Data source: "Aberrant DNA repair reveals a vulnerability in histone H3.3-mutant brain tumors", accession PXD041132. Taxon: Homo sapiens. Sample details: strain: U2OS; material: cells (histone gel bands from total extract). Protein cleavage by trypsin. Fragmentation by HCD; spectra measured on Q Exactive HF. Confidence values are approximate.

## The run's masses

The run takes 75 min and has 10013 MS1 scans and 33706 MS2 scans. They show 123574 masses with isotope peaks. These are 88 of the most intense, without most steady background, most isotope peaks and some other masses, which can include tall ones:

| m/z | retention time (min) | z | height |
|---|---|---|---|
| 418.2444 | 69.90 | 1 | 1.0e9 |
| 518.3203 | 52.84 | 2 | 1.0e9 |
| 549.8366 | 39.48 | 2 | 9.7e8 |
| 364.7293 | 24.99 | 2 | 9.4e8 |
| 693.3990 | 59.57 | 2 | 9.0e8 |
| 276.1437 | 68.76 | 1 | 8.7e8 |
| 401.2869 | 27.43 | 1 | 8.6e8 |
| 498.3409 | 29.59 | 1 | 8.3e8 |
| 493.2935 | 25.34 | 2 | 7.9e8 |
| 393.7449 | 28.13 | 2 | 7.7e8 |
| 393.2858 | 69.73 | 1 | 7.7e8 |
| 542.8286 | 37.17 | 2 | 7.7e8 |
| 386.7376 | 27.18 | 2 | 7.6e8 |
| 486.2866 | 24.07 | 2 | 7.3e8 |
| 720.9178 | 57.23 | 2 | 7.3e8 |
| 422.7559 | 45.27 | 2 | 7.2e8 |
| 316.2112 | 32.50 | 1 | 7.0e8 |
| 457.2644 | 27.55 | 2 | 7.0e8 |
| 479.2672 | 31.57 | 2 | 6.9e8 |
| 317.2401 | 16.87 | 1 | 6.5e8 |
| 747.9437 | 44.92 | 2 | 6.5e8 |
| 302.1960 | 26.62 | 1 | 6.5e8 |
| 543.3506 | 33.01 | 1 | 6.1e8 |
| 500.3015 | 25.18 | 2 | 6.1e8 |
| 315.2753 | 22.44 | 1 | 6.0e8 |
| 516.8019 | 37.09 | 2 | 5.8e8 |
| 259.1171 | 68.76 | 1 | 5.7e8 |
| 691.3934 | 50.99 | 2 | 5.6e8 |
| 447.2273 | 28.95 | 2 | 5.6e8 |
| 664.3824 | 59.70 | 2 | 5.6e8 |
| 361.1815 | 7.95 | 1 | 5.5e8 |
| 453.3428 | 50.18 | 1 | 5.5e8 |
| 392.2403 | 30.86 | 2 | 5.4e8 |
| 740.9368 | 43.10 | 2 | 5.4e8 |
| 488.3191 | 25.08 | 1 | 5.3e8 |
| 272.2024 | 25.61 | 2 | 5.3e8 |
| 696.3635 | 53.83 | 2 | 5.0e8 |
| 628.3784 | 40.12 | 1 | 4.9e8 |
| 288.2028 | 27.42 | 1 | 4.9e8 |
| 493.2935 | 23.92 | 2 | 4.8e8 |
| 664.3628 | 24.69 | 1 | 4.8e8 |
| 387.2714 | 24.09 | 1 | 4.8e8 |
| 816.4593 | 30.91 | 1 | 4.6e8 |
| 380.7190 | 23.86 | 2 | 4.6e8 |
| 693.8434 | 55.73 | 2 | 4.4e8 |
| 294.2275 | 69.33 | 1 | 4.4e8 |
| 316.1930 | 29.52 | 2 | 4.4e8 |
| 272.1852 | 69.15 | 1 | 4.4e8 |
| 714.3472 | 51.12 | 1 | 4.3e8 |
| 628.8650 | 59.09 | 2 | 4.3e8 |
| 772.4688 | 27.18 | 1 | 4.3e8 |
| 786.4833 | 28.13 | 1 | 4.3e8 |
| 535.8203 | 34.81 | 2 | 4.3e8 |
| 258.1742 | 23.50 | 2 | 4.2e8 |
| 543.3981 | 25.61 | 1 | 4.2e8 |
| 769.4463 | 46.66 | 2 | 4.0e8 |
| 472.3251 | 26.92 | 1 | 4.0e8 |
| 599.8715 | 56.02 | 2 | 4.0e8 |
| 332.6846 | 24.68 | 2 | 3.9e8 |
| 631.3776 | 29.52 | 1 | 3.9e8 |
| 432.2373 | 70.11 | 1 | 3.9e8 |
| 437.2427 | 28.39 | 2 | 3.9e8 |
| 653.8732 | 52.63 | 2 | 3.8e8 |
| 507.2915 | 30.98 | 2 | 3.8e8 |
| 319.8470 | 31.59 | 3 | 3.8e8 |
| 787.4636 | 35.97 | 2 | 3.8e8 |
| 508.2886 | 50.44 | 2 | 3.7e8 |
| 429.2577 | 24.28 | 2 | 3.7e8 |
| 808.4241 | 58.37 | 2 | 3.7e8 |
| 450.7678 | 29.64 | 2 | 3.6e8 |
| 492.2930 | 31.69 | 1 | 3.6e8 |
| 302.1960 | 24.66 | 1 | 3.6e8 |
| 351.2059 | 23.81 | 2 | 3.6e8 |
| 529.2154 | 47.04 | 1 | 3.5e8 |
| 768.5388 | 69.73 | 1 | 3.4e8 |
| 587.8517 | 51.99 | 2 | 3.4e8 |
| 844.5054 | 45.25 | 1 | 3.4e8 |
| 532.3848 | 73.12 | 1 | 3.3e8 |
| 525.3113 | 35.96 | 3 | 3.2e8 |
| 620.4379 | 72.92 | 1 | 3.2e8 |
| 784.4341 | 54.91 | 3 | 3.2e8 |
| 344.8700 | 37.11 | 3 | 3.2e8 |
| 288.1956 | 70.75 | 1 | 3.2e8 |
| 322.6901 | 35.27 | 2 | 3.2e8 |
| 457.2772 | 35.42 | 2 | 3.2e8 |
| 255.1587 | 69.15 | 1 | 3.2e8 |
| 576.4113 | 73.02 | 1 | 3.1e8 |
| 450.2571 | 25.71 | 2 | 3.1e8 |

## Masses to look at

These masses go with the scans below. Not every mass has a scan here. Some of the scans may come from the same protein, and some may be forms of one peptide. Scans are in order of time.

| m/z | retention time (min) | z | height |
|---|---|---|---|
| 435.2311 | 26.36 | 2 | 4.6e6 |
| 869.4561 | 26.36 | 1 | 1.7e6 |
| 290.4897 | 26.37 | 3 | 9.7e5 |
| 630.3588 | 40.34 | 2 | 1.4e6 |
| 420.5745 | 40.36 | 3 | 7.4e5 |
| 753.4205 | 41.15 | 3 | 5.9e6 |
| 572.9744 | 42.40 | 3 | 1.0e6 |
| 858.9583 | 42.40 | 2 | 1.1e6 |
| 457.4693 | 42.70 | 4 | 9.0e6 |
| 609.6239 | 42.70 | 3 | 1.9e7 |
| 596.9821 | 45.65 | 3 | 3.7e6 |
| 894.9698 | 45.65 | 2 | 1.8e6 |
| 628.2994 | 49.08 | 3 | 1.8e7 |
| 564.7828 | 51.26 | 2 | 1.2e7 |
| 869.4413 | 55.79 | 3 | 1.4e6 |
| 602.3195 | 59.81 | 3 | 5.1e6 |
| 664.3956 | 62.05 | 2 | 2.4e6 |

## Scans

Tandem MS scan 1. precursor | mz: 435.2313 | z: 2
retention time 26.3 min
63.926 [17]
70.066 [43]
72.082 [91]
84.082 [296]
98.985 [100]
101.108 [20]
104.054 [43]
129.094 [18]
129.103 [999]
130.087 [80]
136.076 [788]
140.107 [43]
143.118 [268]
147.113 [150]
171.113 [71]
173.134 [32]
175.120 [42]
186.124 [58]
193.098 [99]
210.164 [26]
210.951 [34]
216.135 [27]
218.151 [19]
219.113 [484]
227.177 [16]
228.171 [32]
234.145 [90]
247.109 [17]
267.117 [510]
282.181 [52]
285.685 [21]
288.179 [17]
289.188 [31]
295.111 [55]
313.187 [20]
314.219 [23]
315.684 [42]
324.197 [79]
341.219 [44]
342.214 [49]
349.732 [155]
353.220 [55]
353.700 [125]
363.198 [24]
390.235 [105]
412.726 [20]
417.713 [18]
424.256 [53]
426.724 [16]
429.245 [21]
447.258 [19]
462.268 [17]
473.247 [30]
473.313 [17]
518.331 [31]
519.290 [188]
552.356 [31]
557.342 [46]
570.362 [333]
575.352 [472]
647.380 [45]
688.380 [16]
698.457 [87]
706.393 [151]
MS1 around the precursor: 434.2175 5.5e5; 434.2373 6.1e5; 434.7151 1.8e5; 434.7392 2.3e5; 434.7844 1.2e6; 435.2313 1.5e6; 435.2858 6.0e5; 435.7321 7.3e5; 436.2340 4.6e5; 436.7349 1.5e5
Interpretation: YMGKGVSK, probability 99%
Peak labels:
63.926 [17] = ?
70.066 [43] = ?
72.082 [91] = imm V
84.082 [296] = imm K-NH3
98.985 [100] = ?
101.108 [20] = imm K
104.054 [43] = imm M
129.094 [18] = ?
129.103 [999] = y1-H2O
130.087 [80] = y1-NH3
136.076 [788] = imm Y
140.107 [43] = ?
143.118 [268] = ?
147.113 [150] = y1
171.113 [71] = ?
173.134 [32] = ?
175.120 [42] = ?
186.124 [58] = internal GK
193.098 [99] = ?
210.164 [26] = ?
210.951 [34] = ?
216.135 [27] = y2-H2O
218.151 [19] = ?
219.113 [484] = ?
227.177 [16] = ?
228.171 [32] = ?
234.145 [90] = y2
247.109 [17] = ?
267.117 [510] = a2
282.181 [52] = ?
285.685 [21] = ?
288.179 [17] = y6 2+
289.188 [31] = ?
295.111 [55] = b2
313.187 [20] = ?
314.219 [23] = ?
315.684 [42] = ?
324.197 [79] = ?
341.219 [44] = ?
342.214 [49] = internal GKGV
349.732 [155] = ?
353.220 [55] = ?
353.700 [125] = y7 2+
363.198 [24] = ?
390.235 [105] = y4
412.726 [20] = ?
417.713 [18] = ?
424.256 [53] = ?
426.724 [16] = ?
429.245 [21] = ?
447.258 [19] = ?
462.268 [17] = ?
473.247 [30] = ?
473.313 [17] = ?
518.331 [31] = y5
519.290 [188] = ?
552.356 [31] = ?
557.342 [46] = y6-H2O
570.362 [333] = ?
575.352 [472] = y6
647.380 [45] = ?
688.380 [16] = y7-H2O
698.457 [87] = ?
706.393 [151] = y7

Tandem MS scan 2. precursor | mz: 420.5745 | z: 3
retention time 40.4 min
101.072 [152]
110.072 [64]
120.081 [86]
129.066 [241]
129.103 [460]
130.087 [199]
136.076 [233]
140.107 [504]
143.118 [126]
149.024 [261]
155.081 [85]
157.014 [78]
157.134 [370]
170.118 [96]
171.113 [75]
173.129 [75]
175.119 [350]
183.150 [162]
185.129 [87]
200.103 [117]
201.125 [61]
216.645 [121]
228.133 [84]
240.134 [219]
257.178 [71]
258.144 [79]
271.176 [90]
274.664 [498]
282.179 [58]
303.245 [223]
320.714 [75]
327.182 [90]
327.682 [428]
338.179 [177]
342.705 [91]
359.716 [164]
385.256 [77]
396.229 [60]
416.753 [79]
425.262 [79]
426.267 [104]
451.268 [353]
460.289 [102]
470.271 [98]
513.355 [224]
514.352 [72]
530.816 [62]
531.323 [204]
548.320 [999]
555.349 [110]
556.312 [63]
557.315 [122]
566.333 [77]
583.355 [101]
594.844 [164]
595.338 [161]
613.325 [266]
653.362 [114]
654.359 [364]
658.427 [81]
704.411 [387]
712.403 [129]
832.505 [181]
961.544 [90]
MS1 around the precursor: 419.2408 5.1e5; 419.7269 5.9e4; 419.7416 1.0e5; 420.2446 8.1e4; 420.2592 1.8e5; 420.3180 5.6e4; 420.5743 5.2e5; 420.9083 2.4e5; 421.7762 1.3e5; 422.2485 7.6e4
Interpretation: AGAVEKGVPLYR, probability 99%
Peak labels:
101.072 [152] = a2
110.072 [64] = ?
120.081 [86] = ?
129.066 [241] = b2
129.103 [460] = ?
130.087 [199] = ?
136.076 [233] = imm Y
140.107 [504] = ?
143.118 [126] = internal AV-CO
149.024 [261] = ?
155.081 [85] = ?
157.014 [78] = ?
157.134 [370] = ?
170.118 [96] = ?
171.113 [75] = internal AV
173.129 [75] = ?
175.119 [350] = y1
183.150 [162] = ?
185.129 [87] = ?
200.103 [117] = b3
201.125 [61] = ?
216.645 [121] = ?
228.133 [84] = internal GAV
240.134 [219] = internal EK-H2O
257.178 [71] = ?
258.144 [79] = internal EK
271.176 [90] = ?
274.664 [498] = y4 2+
282.179 [58] = ?
303.245 [223] = ?
320.714 [75] = ?
327.182 [90] = ?
327.682 [428] = ?
338.179 [177] = y2
342.705 [91] = ?
359.716 [164] = ?
385.256 [77] = ?
396.229 [60] = b9-H2O 2+
416.753 [79] = y7 2+
425.262 [79] = ?
426.267 [104] = ?
451.268 [353] = y3
460.289 [102] = ?
470.271 [98] = ?
513.355 [224] = ?
514.352 [72] = ?
530.816 [62] = y9 2+
531.323 [204] = ?
548.320 [999] = y4
555.349 [110] = ?
556.312 [63] = b6
557.315 [122] = ?
566.333 [77] = y10 2+
583.355 [101] = ?
594.844 [164] = y11 2+
595.338 [161] = ?
613.325 [266] = b7
653.362 [114] = ?
654.359 [364] = ?
658.427 [81] = ?
704.411 [387] = y6
712.403 [129] = b8
832.505 [181] = y7
961.544 [90] = y8

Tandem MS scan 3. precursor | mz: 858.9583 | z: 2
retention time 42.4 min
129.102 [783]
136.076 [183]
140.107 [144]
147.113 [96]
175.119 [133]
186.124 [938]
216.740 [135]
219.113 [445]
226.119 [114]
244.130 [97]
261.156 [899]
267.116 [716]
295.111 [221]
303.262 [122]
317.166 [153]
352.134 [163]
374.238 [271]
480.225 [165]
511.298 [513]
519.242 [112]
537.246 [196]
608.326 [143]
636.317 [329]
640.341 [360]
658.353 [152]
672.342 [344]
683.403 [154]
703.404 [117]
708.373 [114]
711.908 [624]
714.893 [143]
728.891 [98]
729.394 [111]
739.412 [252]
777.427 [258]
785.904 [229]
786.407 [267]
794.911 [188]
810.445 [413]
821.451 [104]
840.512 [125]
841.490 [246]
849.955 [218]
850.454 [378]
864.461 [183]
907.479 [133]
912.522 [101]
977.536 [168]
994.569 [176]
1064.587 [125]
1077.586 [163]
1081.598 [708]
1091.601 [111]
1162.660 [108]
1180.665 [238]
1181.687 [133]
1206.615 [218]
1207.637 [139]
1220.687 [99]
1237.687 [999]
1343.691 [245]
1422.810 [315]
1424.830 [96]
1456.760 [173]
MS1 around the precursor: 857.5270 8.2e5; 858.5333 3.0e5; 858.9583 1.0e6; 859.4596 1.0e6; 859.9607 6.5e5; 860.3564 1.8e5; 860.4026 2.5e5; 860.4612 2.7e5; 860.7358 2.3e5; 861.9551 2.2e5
Compared with scan 1, the neutral mass is about 847.45 Da heavier. Shared peaks include scan 1's b2 and y1. Moved by the same mass, divided by the ion's charge: scan 1's y2 to 1081.598 (y9 here), y4 to 1237.687 (y11 here), y6 to 1422.810 (y13 here), y6 2+ to 711.908 (y13 2+ here), y7 2+ to 777.427 (y14 2+ here).
Interpretation: YMGKGVSK(prop)AVEHINK, probability 90%
Peak labels:
129.102 [783] = y1-H2O
136.076 [183] = imm Y
140.107 [144] = ?
147.113 [96] = y1
175.119 [133] = ?
186.124 [938] = internal GK
216.740 [135] = ?
219.113 [445] = ?
226.119 [114] = ?
244.130 [97] = y2-NH3
261.156 [899] = y2
267.116 [716] = a2
295.111 [221] = b2
303.262 [122] = ?
317.166 [153] = internal MGK
352.134 [163] = b3
374.238 [271] = y3
480.225 [165] = b4
511.298 [513] = y4
519.242 [112] = b5-H2O
537.246 [196] = b5
608.326 [143] = a6
636.317 [329] = b6
640.341 [360] = y5
658.353 [152] = ?
672.342 [344] = b12 2+
683.403 [154] = y12 2+
703.404 [117] = ?
708.373 [114] = ?
711.908 [624] = y13 2+
714.893 [143] = ?
728.891 [98] = b13 2+
729.394 [111] = b13 2+ isotope
739.412 [252] = y6
777.427 [258] = y14 2+
785.904 [229] = b14 2+
786.407 [267] = b14 2+ isotope
794.911 [188] = ?
810.445 [413] = y7
821.451 [104] = ?
840.512 [125] = ?
841.490 [246] = ?
849.955 [218] = precursor-H2O 2+
850.454 [378] = precursor-NH3 2+
864.461 [183] = ?
907.479 [133] = b8
912.522 [101] = ?
977.536 [168] = y8-NH3
994.569 [176] = y8
1064.587 [125] = y9-NH3
1077.586 [163] = b10
1081.598 [708] = y9
1091.601 [111] = ?
1162.660 [108] = y10-H2O
1180.665 [238] = y10
1181.687 [133] = ?
1206.615 [218] = b11
1207.637 [139] = ?
1220.687 [99] = ?
1237.687 [999] = y11
1343.691 [245] = b12
1422.810 [315] = y13
1424.830 [96] = ?
1456.760 [173] = b13

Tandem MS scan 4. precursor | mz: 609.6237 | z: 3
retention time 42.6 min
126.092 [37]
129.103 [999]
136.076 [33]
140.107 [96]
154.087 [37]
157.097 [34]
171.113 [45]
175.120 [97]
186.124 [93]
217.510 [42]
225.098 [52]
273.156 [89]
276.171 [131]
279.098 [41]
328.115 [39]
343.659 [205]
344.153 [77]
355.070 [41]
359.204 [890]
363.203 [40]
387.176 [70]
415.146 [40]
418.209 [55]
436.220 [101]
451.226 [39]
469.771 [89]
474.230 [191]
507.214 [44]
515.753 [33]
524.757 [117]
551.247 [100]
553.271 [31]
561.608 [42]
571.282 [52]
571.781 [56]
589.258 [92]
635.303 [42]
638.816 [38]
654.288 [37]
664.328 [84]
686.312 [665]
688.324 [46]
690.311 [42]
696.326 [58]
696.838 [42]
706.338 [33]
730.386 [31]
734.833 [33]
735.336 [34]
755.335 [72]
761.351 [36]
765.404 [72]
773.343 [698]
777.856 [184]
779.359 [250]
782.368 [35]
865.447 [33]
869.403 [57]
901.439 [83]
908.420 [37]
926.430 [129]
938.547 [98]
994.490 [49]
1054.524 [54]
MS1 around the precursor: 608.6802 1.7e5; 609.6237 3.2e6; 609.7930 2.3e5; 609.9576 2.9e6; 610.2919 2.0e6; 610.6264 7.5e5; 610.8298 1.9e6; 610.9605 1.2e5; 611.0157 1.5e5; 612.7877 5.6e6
Interpretation: SGKYDLDFKSPDDPSR, probability 99%
Peak labels:
126.092 [37] = ?
129.103 [999] = ?
136.076 [33] = imm Y
140.107 [96] = ?
154.087 [37] = ?
157.097 [34] = ?
171.113 [45] = ?
175.120 [97] = y1
186.124 [93] = internal GK
217.510 [42] = ?
225.098 [52] = ?
273.156 [89] = b3
276.171 [131] = internal FK
279.098 [41] = internal YD
328.115 [39] = internal PDD
343.659 [205] = y6 2+
344.153 [77] = ?
355.070 [41] = ?
359.204 [890] = y3
363.203 [40] = internal FKS
387.176 [70] = y7 2+
415.146 [40] = internal SPDD
418.209 [55] = b4-H2O
436.220 [101] = b4
451.226 [39] = y8 2+
469.771 [89] = ?
474.230 [191] = y4
507.214 [44] = ?
515.753 [33] = y9-H2O 2+
524.757 [117] = y9 2+
551.247 [100] = b5
553.271 [31] = ?
561.608 [42] = y14 3+
571.282 [52] = b10 2+
571.781 [56] = b10 2+ isotope
589.258 [92] = y5
635.303 [42] = ?
638.816 [38] = y11 2+
654.288 [37] = ?
664.328 [84] = b6
686.312 [665] = y6
688.324 [46] = ?
690.311 [42] = ?
696.326 [58] = y12 2+
696.838 [42] = ?
706.338 [33] = ?
730.386 [31] = ?
734.833 [33] = b13 2+
735.336 [34] = b13 2+ isotope
755.335 [72] = y7-H2O
761.351 [36] = b7-H2O
765.404 [72] = ?
773.343 [698] = y7
777.856 [184] = y13 2+
779.359 [250] = b7
782.368 [35] = ?
865.447 [33] = ?
869.403 [57] = ?
901.439 [83] = y8
908.420 [37] = b8-H2O
926.430 [129] = b8
938.547 [98] = ?
994.490 [49] = ?
1054.524 [54] = b9

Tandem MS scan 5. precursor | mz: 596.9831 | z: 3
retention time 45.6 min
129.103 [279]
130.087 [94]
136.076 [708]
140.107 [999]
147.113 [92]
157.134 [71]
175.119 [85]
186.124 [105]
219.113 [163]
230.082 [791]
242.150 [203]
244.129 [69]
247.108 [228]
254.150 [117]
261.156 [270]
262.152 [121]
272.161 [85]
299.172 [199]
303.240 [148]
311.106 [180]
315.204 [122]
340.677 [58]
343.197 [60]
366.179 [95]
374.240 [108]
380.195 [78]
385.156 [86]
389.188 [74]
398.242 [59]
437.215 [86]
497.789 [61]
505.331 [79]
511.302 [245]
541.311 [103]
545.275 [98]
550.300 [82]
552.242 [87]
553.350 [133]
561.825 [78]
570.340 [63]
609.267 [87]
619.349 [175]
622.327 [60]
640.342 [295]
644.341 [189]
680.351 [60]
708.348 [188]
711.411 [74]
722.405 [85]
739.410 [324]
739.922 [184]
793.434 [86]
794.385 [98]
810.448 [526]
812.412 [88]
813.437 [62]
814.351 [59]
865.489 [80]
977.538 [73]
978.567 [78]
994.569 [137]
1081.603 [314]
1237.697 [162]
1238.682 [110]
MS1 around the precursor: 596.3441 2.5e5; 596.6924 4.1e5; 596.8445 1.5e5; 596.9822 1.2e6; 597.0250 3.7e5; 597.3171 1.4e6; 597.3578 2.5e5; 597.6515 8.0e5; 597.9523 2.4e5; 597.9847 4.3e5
Relative to scan 3, this peptide measures about 72.03 Da heavier. The peaks in common include scan 3's y3, y4, y5, y6, y7, y8, y9 and y11. Moved by the same mass, divided by the ion's charge: that scan's b5 to 609.267, y14 2+ to 813.437.
Interpretation: YM(ox)GK(prop)GVSK(prop)AVEHINK, probability 90%
Peak labels:
129.103 [279] = y1-H2O
130.087 [94] = y1-NH3
136.076 [708] = imm Y
140.107 [999] = ?
147.113 [92] = y1
157.134 [71] = ?
175.119 [85] = ?
186.124 [105] = ?
219.113 [163] = ?
230.082 [791] = ?
242.150 [203] = internal GK(prop)
244.129 [69] = y2-NH3
247.108 [228] = b2-CH4SO
254.150 [117] = internal SK(prop)-H2O
261.156 [270] = y2
262.152 [121] = ?
272.161 [85] = internal SK(prop)
299.172 [199] = internal GK(prop)G
303.240 [148] = ?
311.106 [180] = b2
315.204 [122] = ?
340.677 [58] = ?
343.197 [60] = internal SK(prop)A
366.179 [95] = internal VEH
374.240 [108] = y3
380.195 [78] = internal EHI
385.156 [86] = ?
389.188 [74] = b7-H2O 2+
398.242 [59] = internal GK(prop)GV
437.215 [86] = internal AVEH
497.789 [61] = y8 2+
505.331 [79] = ?
511.302 [245] = y4
541.311 [103] = ?
545.275 [98] = b5-CH4SO
550.300 [82] = ?
552.242 [87] = ?
553.350 [133] = ?
561.825 [78] = ?
570.340 [63] = ?
609.267 [87] = b5
619.349 [175] = y11 2+
622.327 [60] = y5-H2O
640.342 [295] = y5
644.341 [189] = b6-CH4SO
680.351 [60] = ?
708.348 [188] = ?
711.411 [74] = y12 2+
722.405 [85] = ?
739.410 [324] = y6
739.922 [184] = y13 2+
793.434 [86] = ?
794.385 [98] = ?
810.448 [526] = y7
812.412 [88] = ?
813.437 [62] = y14 2+
814.351 [59] = ?
865.489 [80] = ?
977.538 [73] = y8-NH3
978.567 [78] = ?
994.569 [137] = y8
1081.603 [314] = y9
1237.697 [162] = y11
1238.682 [110] = ?

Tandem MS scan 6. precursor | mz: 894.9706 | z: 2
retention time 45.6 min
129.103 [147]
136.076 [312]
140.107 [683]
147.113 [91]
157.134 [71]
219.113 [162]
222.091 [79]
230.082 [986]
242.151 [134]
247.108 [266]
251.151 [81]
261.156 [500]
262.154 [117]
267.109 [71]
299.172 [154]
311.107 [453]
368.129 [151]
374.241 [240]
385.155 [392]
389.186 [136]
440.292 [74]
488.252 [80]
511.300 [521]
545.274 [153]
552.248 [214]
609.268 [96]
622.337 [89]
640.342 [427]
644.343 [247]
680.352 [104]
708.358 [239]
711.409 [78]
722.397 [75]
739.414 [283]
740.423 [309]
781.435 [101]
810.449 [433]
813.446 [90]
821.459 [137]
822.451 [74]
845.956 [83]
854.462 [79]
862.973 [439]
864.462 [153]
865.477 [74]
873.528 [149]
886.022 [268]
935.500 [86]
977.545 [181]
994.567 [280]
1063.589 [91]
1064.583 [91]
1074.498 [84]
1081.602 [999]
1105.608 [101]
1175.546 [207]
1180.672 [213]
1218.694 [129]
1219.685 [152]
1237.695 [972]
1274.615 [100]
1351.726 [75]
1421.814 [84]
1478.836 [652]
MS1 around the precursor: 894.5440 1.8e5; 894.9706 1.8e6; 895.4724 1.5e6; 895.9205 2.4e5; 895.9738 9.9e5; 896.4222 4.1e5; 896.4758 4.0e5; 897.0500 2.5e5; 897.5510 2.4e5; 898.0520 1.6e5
Same neutral mass as scan 5, at another charge and at about the same time. Recurring here: that scan's y5, y6, y7, y8, y9, y11, y12 2+ and y14 2+.
Interpretation: YM(ox)GK(prop)GVSK(prop)AVEHINK, probability 90%
Peak labels:
129.103 [147] = y1-H2O
136.076 [312] = imm Y
140.107 [683] = ?
147.113 [91] = y1
157.134 [71] = ?
219.113 [162] = ?
222.091 [79] = ?
230.082 [986] = ?
242.151 [134] = internal GK(prop)
247.108 [266] = b2-CH4SO
251.151 [81] = internal HI
261.156 [500] = y2
262.154 [117] = ?
267.109 [71] = internal EH
299.172 [154] = internal GK(prop)G
311.107 [453] = b2
368.129 [151] = b3
374.241 [240] = y3
385.155 [392] = ?
389.186 [136] = b7-H2O 2+
440.292 [74] = ?
488.252 [80] = b4-CH4SO
511.300 [521] = y4
545.274 [153] = b5-CH4SO
552.248 [214] = b4
609.268 [96] = b5
622.337 [89] = y5-H2O
640.342 [427] = y5
644.343 [247] = b6-CH4SO
680.352 [104] = ?
708.358 [239] = b12 2+
711.409 [78] = y12 2+
722.397 [75] = ?
739.414 [283] = y6
740.423 [309] = ?
781.435 [101] = y14-CH4SO 2+
810.449 [433] = y7
813.446 [90] = y14 2+
821.459 [137] = ?
822.451 [74] = ?
845.956 [83] = ?
854.462 [79] = ?
862.973 [439] = precursor-CH4SO 2+
864.462 [153] = ?
865.477 [74] = ?
873.528 [149] = ?
886.022 [268] = ?
935.500 [86] = ?
977.545 [181] = y8-NH3
994.567 [280] = y8
1063.589 [91] = y9-H2O
1064.583 [91] = y9-NH3
1074.498 [84] = ?
1081.602 [999] = y9
1105.608 [101] = ?
1175.546 [207] = ?
1180.672 [213] = y10
1218.694 [129] = ?
1219.685 [152] = y11-H2O
1237.695 [972] = y11
1274.615 [100] = ?
1351.726 [75] = ?
1421.814 [84] = y12
1478.836 [652] = y13

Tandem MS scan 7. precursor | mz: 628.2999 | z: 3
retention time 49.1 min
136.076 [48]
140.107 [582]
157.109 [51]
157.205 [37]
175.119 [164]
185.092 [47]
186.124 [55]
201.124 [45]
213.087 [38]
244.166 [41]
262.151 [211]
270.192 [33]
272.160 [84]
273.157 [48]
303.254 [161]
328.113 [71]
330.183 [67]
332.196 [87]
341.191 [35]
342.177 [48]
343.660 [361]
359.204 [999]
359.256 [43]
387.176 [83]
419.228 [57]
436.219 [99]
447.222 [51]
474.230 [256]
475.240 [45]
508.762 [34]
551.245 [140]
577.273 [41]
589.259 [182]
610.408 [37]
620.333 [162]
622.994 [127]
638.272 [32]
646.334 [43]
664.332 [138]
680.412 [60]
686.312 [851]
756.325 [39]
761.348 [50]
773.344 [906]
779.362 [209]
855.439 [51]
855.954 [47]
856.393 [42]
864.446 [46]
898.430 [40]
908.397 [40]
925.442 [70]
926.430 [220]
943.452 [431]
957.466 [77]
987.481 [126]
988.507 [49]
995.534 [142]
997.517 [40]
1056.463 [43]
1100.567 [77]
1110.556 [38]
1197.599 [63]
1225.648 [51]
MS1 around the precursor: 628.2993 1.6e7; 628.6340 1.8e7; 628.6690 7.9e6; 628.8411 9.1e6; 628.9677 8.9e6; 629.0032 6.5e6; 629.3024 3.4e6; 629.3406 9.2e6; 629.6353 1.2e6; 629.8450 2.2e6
Relative to scan 4, this peptide measures about 56.03 Da heavier. The peaks in common include scan 4's y1, y3, y4, y5, y6, y6 2+, y7 and y7 2+. Moved by the same mass: scan 4's b9 to 1110.556, y8 to 957.466.
Interpretation: SGKYDLDFK(prop)SPDDPSR, probability 90%
Peak labels:
136.076 [48] = imm Y
140.107 [582] = ?
157.109 [51] = y1-H2O
157.205 [37] = ?
175.119 [164] = y1
185.092 [47] = internal SP
186.124 [55] = internal GK
201.124 [45] = ?
213.087 [38] = internal PD
244.166 [41] = internal K(prop)S-CO
262.151 [211] = y2
270.192 [33] = ?
272.160 [84] = internal K(prop)S
273.157 [48] = b3
303.254 [161] = ?
328.113 [71] = internal PDD
330.183 [67] = ?
332.196 [87] = internal FK(prop)
341.191 [35] = y3-H2O
342.177 [48] = y3-NH3
343.660 [361] = y6 2+
359.204 [999] = y3
359.256 [43] = ?
387.176 [83] = y7 2+
419.228 [57] = internal FK(prop)S
436.219 [99] = b4
447.222 [51] = internal DFK(prop)
474.230 [256] = y4
475.240 [45] = ?
508.762 [34] = ?
551.245 [140] = b5
577.273 [41] = ?
589.259 [182] = y5
610.408 [37] = ?
620.333 [162] = ?
622.994 [127] = ?
638.272 [32] = ?
646.334 [43] = ?
664.332 [138] = b6
680.412 [60] = ?
686.312 [851] = y6
756.325 [39] = y7-NH3
761.348 [50] = b7-H2O
773.344 [906] = y7
779.362 [209] = b7
855.439 [51] = ?
855.954 [47] = ?
856.393 [42] = ?
864.446 [46] = ?
898.430 [40] = y15 2+
908.397 [40] = ?
925.442 [70] = ?
926.430 [220] = b8
943.452 [431] = ?
957.466 [77] = y8
987.481 [126] = ?
988.507 [49] = ?
995.534 [142] = ?
997.517 [40] = ?
1056.463 [43] = ?
1100.567 [77] = ?
1110.556 [38] = b9
1197.599 [63] = ?
1225.648 [51] = ?

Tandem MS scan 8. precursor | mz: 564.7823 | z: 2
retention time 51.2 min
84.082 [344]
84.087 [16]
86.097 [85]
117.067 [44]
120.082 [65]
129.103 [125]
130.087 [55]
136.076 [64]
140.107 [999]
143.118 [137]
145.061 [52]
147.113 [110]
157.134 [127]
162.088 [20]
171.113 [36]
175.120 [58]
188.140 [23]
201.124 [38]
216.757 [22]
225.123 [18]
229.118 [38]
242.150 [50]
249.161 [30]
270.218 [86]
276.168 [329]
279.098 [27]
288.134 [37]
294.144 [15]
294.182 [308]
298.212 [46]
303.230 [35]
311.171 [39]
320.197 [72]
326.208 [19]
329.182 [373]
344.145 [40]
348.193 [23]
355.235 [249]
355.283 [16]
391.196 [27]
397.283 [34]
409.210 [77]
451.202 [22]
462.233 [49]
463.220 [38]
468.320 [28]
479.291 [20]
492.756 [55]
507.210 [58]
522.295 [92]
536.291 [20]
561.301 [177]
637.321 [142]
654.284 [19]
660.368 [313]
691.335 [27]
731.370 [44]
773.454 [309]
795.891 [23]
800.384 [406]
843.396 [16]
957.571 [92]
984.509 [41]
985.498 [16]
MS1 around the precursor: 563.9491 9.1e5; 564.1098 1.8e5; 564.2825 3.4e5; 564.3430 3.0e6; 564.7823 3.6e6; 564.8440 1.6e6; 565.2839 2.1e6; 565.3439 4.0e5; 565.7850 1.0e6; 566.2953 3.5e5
Interpretation: SGK(prop)YDLDFK, probability 90%
Peak labels:
84.082 [344] = imm K-NH3
84.087 [16] = ?
86.097 [85] = imm L/I
117.067 [44] = a2
120.082 [65] = imm F
129.103 [125] = y1-H2O
130.087 [55] = y1-NH3
136.076 [64] = imm Y
140.107 [999] = ?
143.118 [137] = ?
145.061 [52] = b2
147.113 [110] = y1
157.134 [127] = ?
162.088 [20] = ?
171.113 [36] = ?
175.120 [58] = ?
188.140 [23] = ?
201.124 [38] = ?
216.757 [22] = ?
225.123 [18] = ?
229.118 [38] = ?
242.150 [50] = ?
249.161 [30] = ?
270.218 [86] = ?
276.168 [329] = ?
279.098 [27] = ?
288.134 [37] = ?
294.144 [15] = ?
294.182 [308] = y2
298.212 [46] = ?
303.230 [35] = ?
311.171 [39] = b3-H2O
320.197 [72] = ?
326.208 [19] = ?
329.182 [373] = b3
344.145 [40] = internal DLD
348.193 [23] = ?
355.235 [249] = ?
355.283 [16] = ?
391.196 [27] = y3-H2O
397.283 [34] = ?
409.210 [77] = y3
451.202 [22] = ?
462.233 [49] = ?
463.220 [38] = internal K(prop)YD
468.320 [28] = ?
479.291 [20] = ?
492.756 [55] = y7 2+
507.210 [58] = internal YDLD
522.295 [92] = y4
536.291 [20] = ?
561.301 [177] = ?
637.321 [142] = y5
654.284 [19] = ?
660.368 [313] = ?
691.335 [27] = ?
731.370 [44] = ?
773.454 [309] = ?
795.891 [23] = ?
800.384 [406] = y6
843.396 [16] = ?
957.571 [92] = ?
984.509 [41] = y7
985.498 [16] = ?

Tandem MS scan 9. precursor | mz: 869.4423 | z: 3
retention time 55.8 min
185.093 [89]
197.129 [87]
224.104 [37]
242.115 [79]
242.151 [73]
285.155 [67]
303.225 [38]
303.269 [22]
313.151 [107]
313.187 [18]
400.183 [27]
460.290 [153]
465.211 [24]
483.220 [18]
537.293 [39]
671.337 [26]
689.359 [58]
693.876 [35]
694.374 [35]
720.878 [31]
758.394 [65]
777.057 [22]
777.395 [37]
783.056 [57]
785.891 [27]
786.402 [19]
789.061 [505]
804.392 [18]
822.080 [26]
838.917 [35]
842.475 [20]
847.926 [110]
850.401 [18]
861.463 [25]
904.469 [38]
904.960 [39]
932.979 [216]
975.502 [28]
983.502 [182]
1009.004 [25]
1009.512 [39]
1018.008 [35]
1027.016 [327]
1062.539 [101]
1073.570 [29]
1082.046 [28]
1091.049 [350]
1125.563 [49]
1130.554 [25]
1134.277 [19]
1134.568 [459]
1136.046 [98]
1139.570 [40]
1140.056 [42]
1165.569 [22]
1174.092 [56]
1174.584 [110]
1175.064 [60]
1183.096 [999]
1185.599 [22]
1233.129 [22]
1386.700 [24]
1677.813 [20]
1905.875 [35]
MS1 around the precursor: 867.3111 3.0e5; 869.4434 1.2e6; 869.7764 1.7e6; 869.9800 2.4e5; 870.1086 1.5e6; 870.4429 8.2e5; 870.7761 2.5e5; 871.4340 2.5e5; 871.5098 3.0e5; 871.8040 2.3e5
Interpretation: AAVPSGASTGIYEALELRDNDK(lac)TR, probability 35%
Peak labels:
185.093 [89] = internal PS
197.129 [87] = internal VP
224.104 [37] = internal PSG-H2O
242.115 [79] = internal PSG
242.151 [73] = b3
285.155 [67] = ?
303.225 [38] = ?
303.269 [22] = ?
313.151 [107] = internal PSGA
313.187 [18] = ?
400.183 [27] = internal PSGAS
460.290 [153] = ?
465.211 [24] = ?
483.220 [18] = ?
537.293 [39] = ?
671.337 [26] = ?
689.359 [58] = ?
693.876 [35] = ?
694.374 [35] = ?
720.878 [31] = ?
758.394 [65] = ?
777.057 [22] = ?
777.395 [37] = ?
783.056 [57] = ?
785.891 [27] = ?
786.402 [19] = ?
789.061 [505] = y21 3+
804.392 [18] = ?
822.080 [26] = ?
838.917 [35] = y13-H2O 2+
842.475 [20] = ?
847.926 [110] = y13 2+
850.401 [18] = ?
861.463 [25] = ?
904.469 [38] = y14 2+
904.960 [39] = ?
932.979 [216] = y15 2+
975.502 [28] = ?
983.502 [182] = y16 2+
1009.004 [25] = ?
1009.512 [39] = ?
1018.008 [35] = y17-H2O 2+
1027.016 [327] = y17 2+
1062.539 [101] = y18 2+
1073.570 [29] = ?
1082.046 [28] = y19-H2O 2+
1091.049 [350] = y19 2+
1125.563 [49] = y20-H2O 2+
1130.554 [25] = ?
1134.277 [19] = ?
1134.568 [459] = y20 2+
1136.046 [98] = ?
1139.570 [40] = ?
1140.056 [42] = ?
1165.569 [22] = ?
1174.092 [56] = y21-H2O 2+
1174.584 [110] = y21-NH3 2+
1175.064 [60] = ?
1183.096 [999] = y21 2+
1185.599 [22] = ?
1233.129 [22] = ?
1386.700 [24] = ?
1677.813 [20] = y13-NH3
1905.875 [35] = ?

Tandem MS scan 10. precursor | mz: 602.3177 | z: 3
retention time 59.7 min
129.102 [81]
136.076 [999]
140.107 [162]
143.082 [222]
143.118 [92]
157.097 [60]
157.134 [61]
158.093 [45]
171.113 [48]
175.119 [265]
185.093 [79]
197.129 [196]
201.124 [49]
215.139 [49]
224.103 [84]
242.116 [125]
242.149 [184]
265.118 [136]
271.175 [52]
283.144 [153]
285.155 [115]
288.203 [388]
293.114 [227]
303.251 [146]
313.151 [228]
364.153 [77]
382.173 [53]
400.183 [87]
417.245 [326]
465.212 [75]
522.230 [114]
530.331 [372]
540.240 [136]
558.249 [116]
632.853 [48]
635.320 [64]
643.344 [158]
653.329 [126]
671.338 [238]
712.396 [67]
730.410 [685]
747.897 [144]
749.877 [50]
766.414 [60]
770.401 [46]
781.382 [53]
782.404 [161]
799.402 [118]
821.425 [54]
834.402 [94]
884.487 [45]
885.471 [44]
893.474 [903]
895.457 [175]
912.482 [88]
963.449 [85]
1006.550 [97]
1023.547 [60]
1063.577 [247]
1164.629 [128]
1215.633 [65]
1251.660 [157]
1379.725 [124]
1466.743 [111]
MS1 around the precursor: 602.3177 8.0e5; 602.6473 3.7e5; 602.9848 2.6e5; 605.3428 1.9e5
Interpretation: AAVPSGASTGIYEALELR, probability 99%
Peak labels:
129.102 [81] = ?
136.076 [999] = imm Y
140.107 [162] = ?
143.082 [222] = b2
143.118 [92] = internal AV-CO
157.097 [60] = internal PS-CO
157.134 [61] = ?
158.093 [45] = y1-NH3
171.113 [48] = internal AV
175.119 [265] = y1
185.093 [79] = internal PS
197.129 [196] = internal VP
201.124 [49] = ?
215.139 [49] = ?
224.103 [84] = internal PSG-H2O
242.116 [125] = internal PSG
242.149 [184] = b3
265.118 [136] = internal YE-CO
271.175 [52] = y2-NH3
283.144 [153] = ?
285.155 [115] = ?
288.203 [388] = y2
293.114 [227] = internal YE
303.251 [146] = ?
313.151 [228] = internal PSGA
364.153 [77] = internal YEA
382.173 [53] = ?
400.183 [87] = internal PSGAS
417.245 [326] = y3
465.212 [75] = ?
522.230 [114] = ?
530.331 [372] = y4
540.240 [136] = ?
558.249 [116] = ?
632.853 [48] = ?
635.320 [64] = ?
643.344 [158] = ?
653.329 [126] = ?
671.338 [238] = ?
712.396 [67] = y6-H2O
730.410 [685] = y6
747.897 [144] = ?
749.877 [50] = ?
766.414 [60] = ?
770.401 [46] = ?
781.382 [53] = b10-H2O
782.404 [161] = y15 2+
799.402 [118] = b10
821.425 [54] = ?
834.402 [94] = ?
884.487 [45] = a11
885.471 [44] = ?
893.474 [903] = y7
895.457 [175] = ?
912.482 [88] = b11
963.449 [85] = ?
1006.550 [97] = y8
1023.547 [60] = ?
1063.577 [247] = y9
1164.629 [128] = y10
1215.633 [65] = ?
1251.660 [157] = y11
1379.725 [124] = y13
1466.743 [111] = y14

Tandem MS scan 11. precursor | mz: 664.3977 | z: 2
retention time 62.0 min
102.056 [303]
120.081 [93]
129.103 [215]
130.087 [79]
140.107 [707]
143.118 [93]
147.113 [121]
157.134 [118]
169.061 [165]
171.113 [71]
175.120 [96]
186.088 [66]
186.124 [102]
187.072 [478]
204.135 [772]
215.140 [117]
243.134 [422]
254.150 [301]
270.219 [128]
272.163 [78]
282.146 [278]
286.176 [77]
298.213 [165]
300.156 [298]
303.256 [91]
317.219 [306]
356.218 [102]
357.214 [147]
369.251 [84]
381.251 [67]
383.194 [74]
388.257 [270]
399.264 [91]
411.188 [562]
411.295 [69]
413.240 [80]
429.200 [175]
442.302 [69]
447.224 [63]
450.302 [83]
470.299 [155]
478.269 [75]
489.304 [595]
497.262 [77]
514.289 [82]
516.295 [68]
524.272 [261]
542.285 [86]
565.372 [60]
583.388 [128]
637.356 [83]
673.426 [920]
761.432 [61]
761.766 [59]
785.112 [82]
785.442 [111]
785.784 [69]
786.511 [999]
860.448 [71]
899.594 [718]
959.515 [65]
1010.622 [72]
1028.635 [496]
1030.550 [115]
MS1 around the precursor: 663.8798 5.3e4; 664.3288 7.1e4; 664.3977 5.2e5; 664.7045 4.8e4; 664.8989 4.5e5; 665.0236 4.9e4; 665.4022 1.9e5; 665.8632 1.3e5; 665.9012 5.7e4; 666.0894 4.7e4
Interpretation: EGLELLK(prop)TAIGK, probability 90%
Peak labels:
102.056 [303] = a1
120.081 [93] = ?
129.103 [215] = y1-H2O
130.087 [79] = y1-NH3
140.107 [707] = ?
143.118 [93] = internal GL-CO
147.113 [121] = y1
157.134 [118] = ?
169.061 [165] = b2-H2O
171.113 [71] = internal GL
175.120 [96] = ?
186.088 [66] = ?
186.124 [102] = y2-H2O
187.072 [478] = b2
204.135 [772] = y2
215.140 [117] = internal LE-CO
243.134 [422] = internal LE
254.150 [301] = ?
270.219 [128] = internal LK(prop)-CO
272.163 [78] = a3
282.146 [278] = b3-H2O
286.176 [77] = internal K(prop)T
298.213 [165] = internal LK(prop)
300.156 [298] = b3
303.256 [91] = ?
317.219 [306] = y3
356.218 [102] = internal LEL
357.214 [147] = internal K(prop)TA
369.251 [84] = ?
381.251 [67] = internal LK(prop)T-H2O
383.194 [74] = ?
388.257 [270] = y4
399.264 [91] = internal LK(prop)T
411.188 [562] = b4-H2O
411.295 [69] = internal LLK(prop)
413.240 [80] = internal GLEL
429.200 [175] = b4
442.302 [69] = ?
447.224 [63] = ?
450.302 [83] = y8 2+
470.299 [155] = internal LK(prop)TA
478.269 [75] = ?
489.304 [595] = y5
497.262 [77] = ?
514.289 [82] = a5
516.295 [68] = ?
524.272 [261] = b5-H2O
542.285 [86] = b5
565.372 [60] = ?
583.388 [128] = ?
637.356 [83] = b6-H2O
673.426 [920] = y6
761.432 [61] = ?
761.766 [59] = ?
785.112 [82] = ?
785.442 [111] = ?
785.784 [69] = ?
786.511 [999] = y7
860.448 [71] = ?
899.594 [718] = y8
959.515 [65] = ?
1010.622 [72] = y9-H2O
1028.635 [496] = y9
1030.550 [115] = ?

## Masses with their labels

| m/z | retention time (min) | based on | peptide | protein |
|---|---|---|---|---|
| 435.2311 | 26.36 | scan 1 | YMGKGVSK | ENO1 |
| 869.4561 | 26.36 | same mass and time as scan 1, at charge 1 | YMGKGVSK | ENO1 |
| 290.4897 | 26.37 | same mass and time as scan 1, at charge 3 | YMGKGVSK | ENO1 |
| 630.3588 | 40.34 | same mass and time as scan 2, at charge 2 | AGAVEKGVPLYR | ENO1 |
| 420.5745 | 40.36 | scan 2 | AGAVEKGVPLYR | ENO1 |
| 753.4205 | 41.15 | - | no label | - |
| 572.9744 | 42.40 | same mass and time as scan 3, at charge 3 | YMGKGVSK(prop)AVEHINK | ENO1 |
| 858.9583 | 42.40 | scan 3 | YMGKGVSK(prop)AVEHINK | ENO1 |
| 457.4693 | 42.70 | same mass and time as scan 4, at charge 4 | SGKYDLDFKSPDDPSR | ENO1 |
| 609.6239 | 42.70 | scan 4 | SGKYDLDFKSPDDPSR | ENO1 |
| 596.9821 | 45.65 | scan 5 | YM(ox)GK(prop)GVSK(prop)AVEHINK | ENO1 |
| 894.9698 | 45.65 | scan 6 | YM(ox)GK(prop)GVSK(prop)AVEHINK | ENO1 |
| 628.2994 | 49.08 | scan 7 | SGKYDLDFK(prop)SPDDPSR | ENO1 |
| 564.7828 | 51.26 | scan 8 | SGK(prop)YDLDFK | ENO1 |
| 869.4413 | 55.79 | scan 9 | AAVPSGASTGIYEALELRDNDK(lac)TR (only a guess) | ENO1, if the peptide is right |
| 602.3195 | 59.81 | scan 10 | AAVPSGASTGIYEALELR | ENO1 (or a close relative) |
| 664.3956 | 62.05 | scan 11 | EGLELLK(prop)TAIGK | ENO1 |

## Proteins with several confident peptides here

- Scans 1, 2, 3, 4, 5, 6, 7, 8, 10 and 11: 7 peptides of Alpha-enolase (ENO1, P06733). These scans cover residues 33-50, 57-71, 121-132, 222-233 and 254-269 of its 434 residues. 1 of the peptides could also come from a close relative. Scan 9 may belong here too.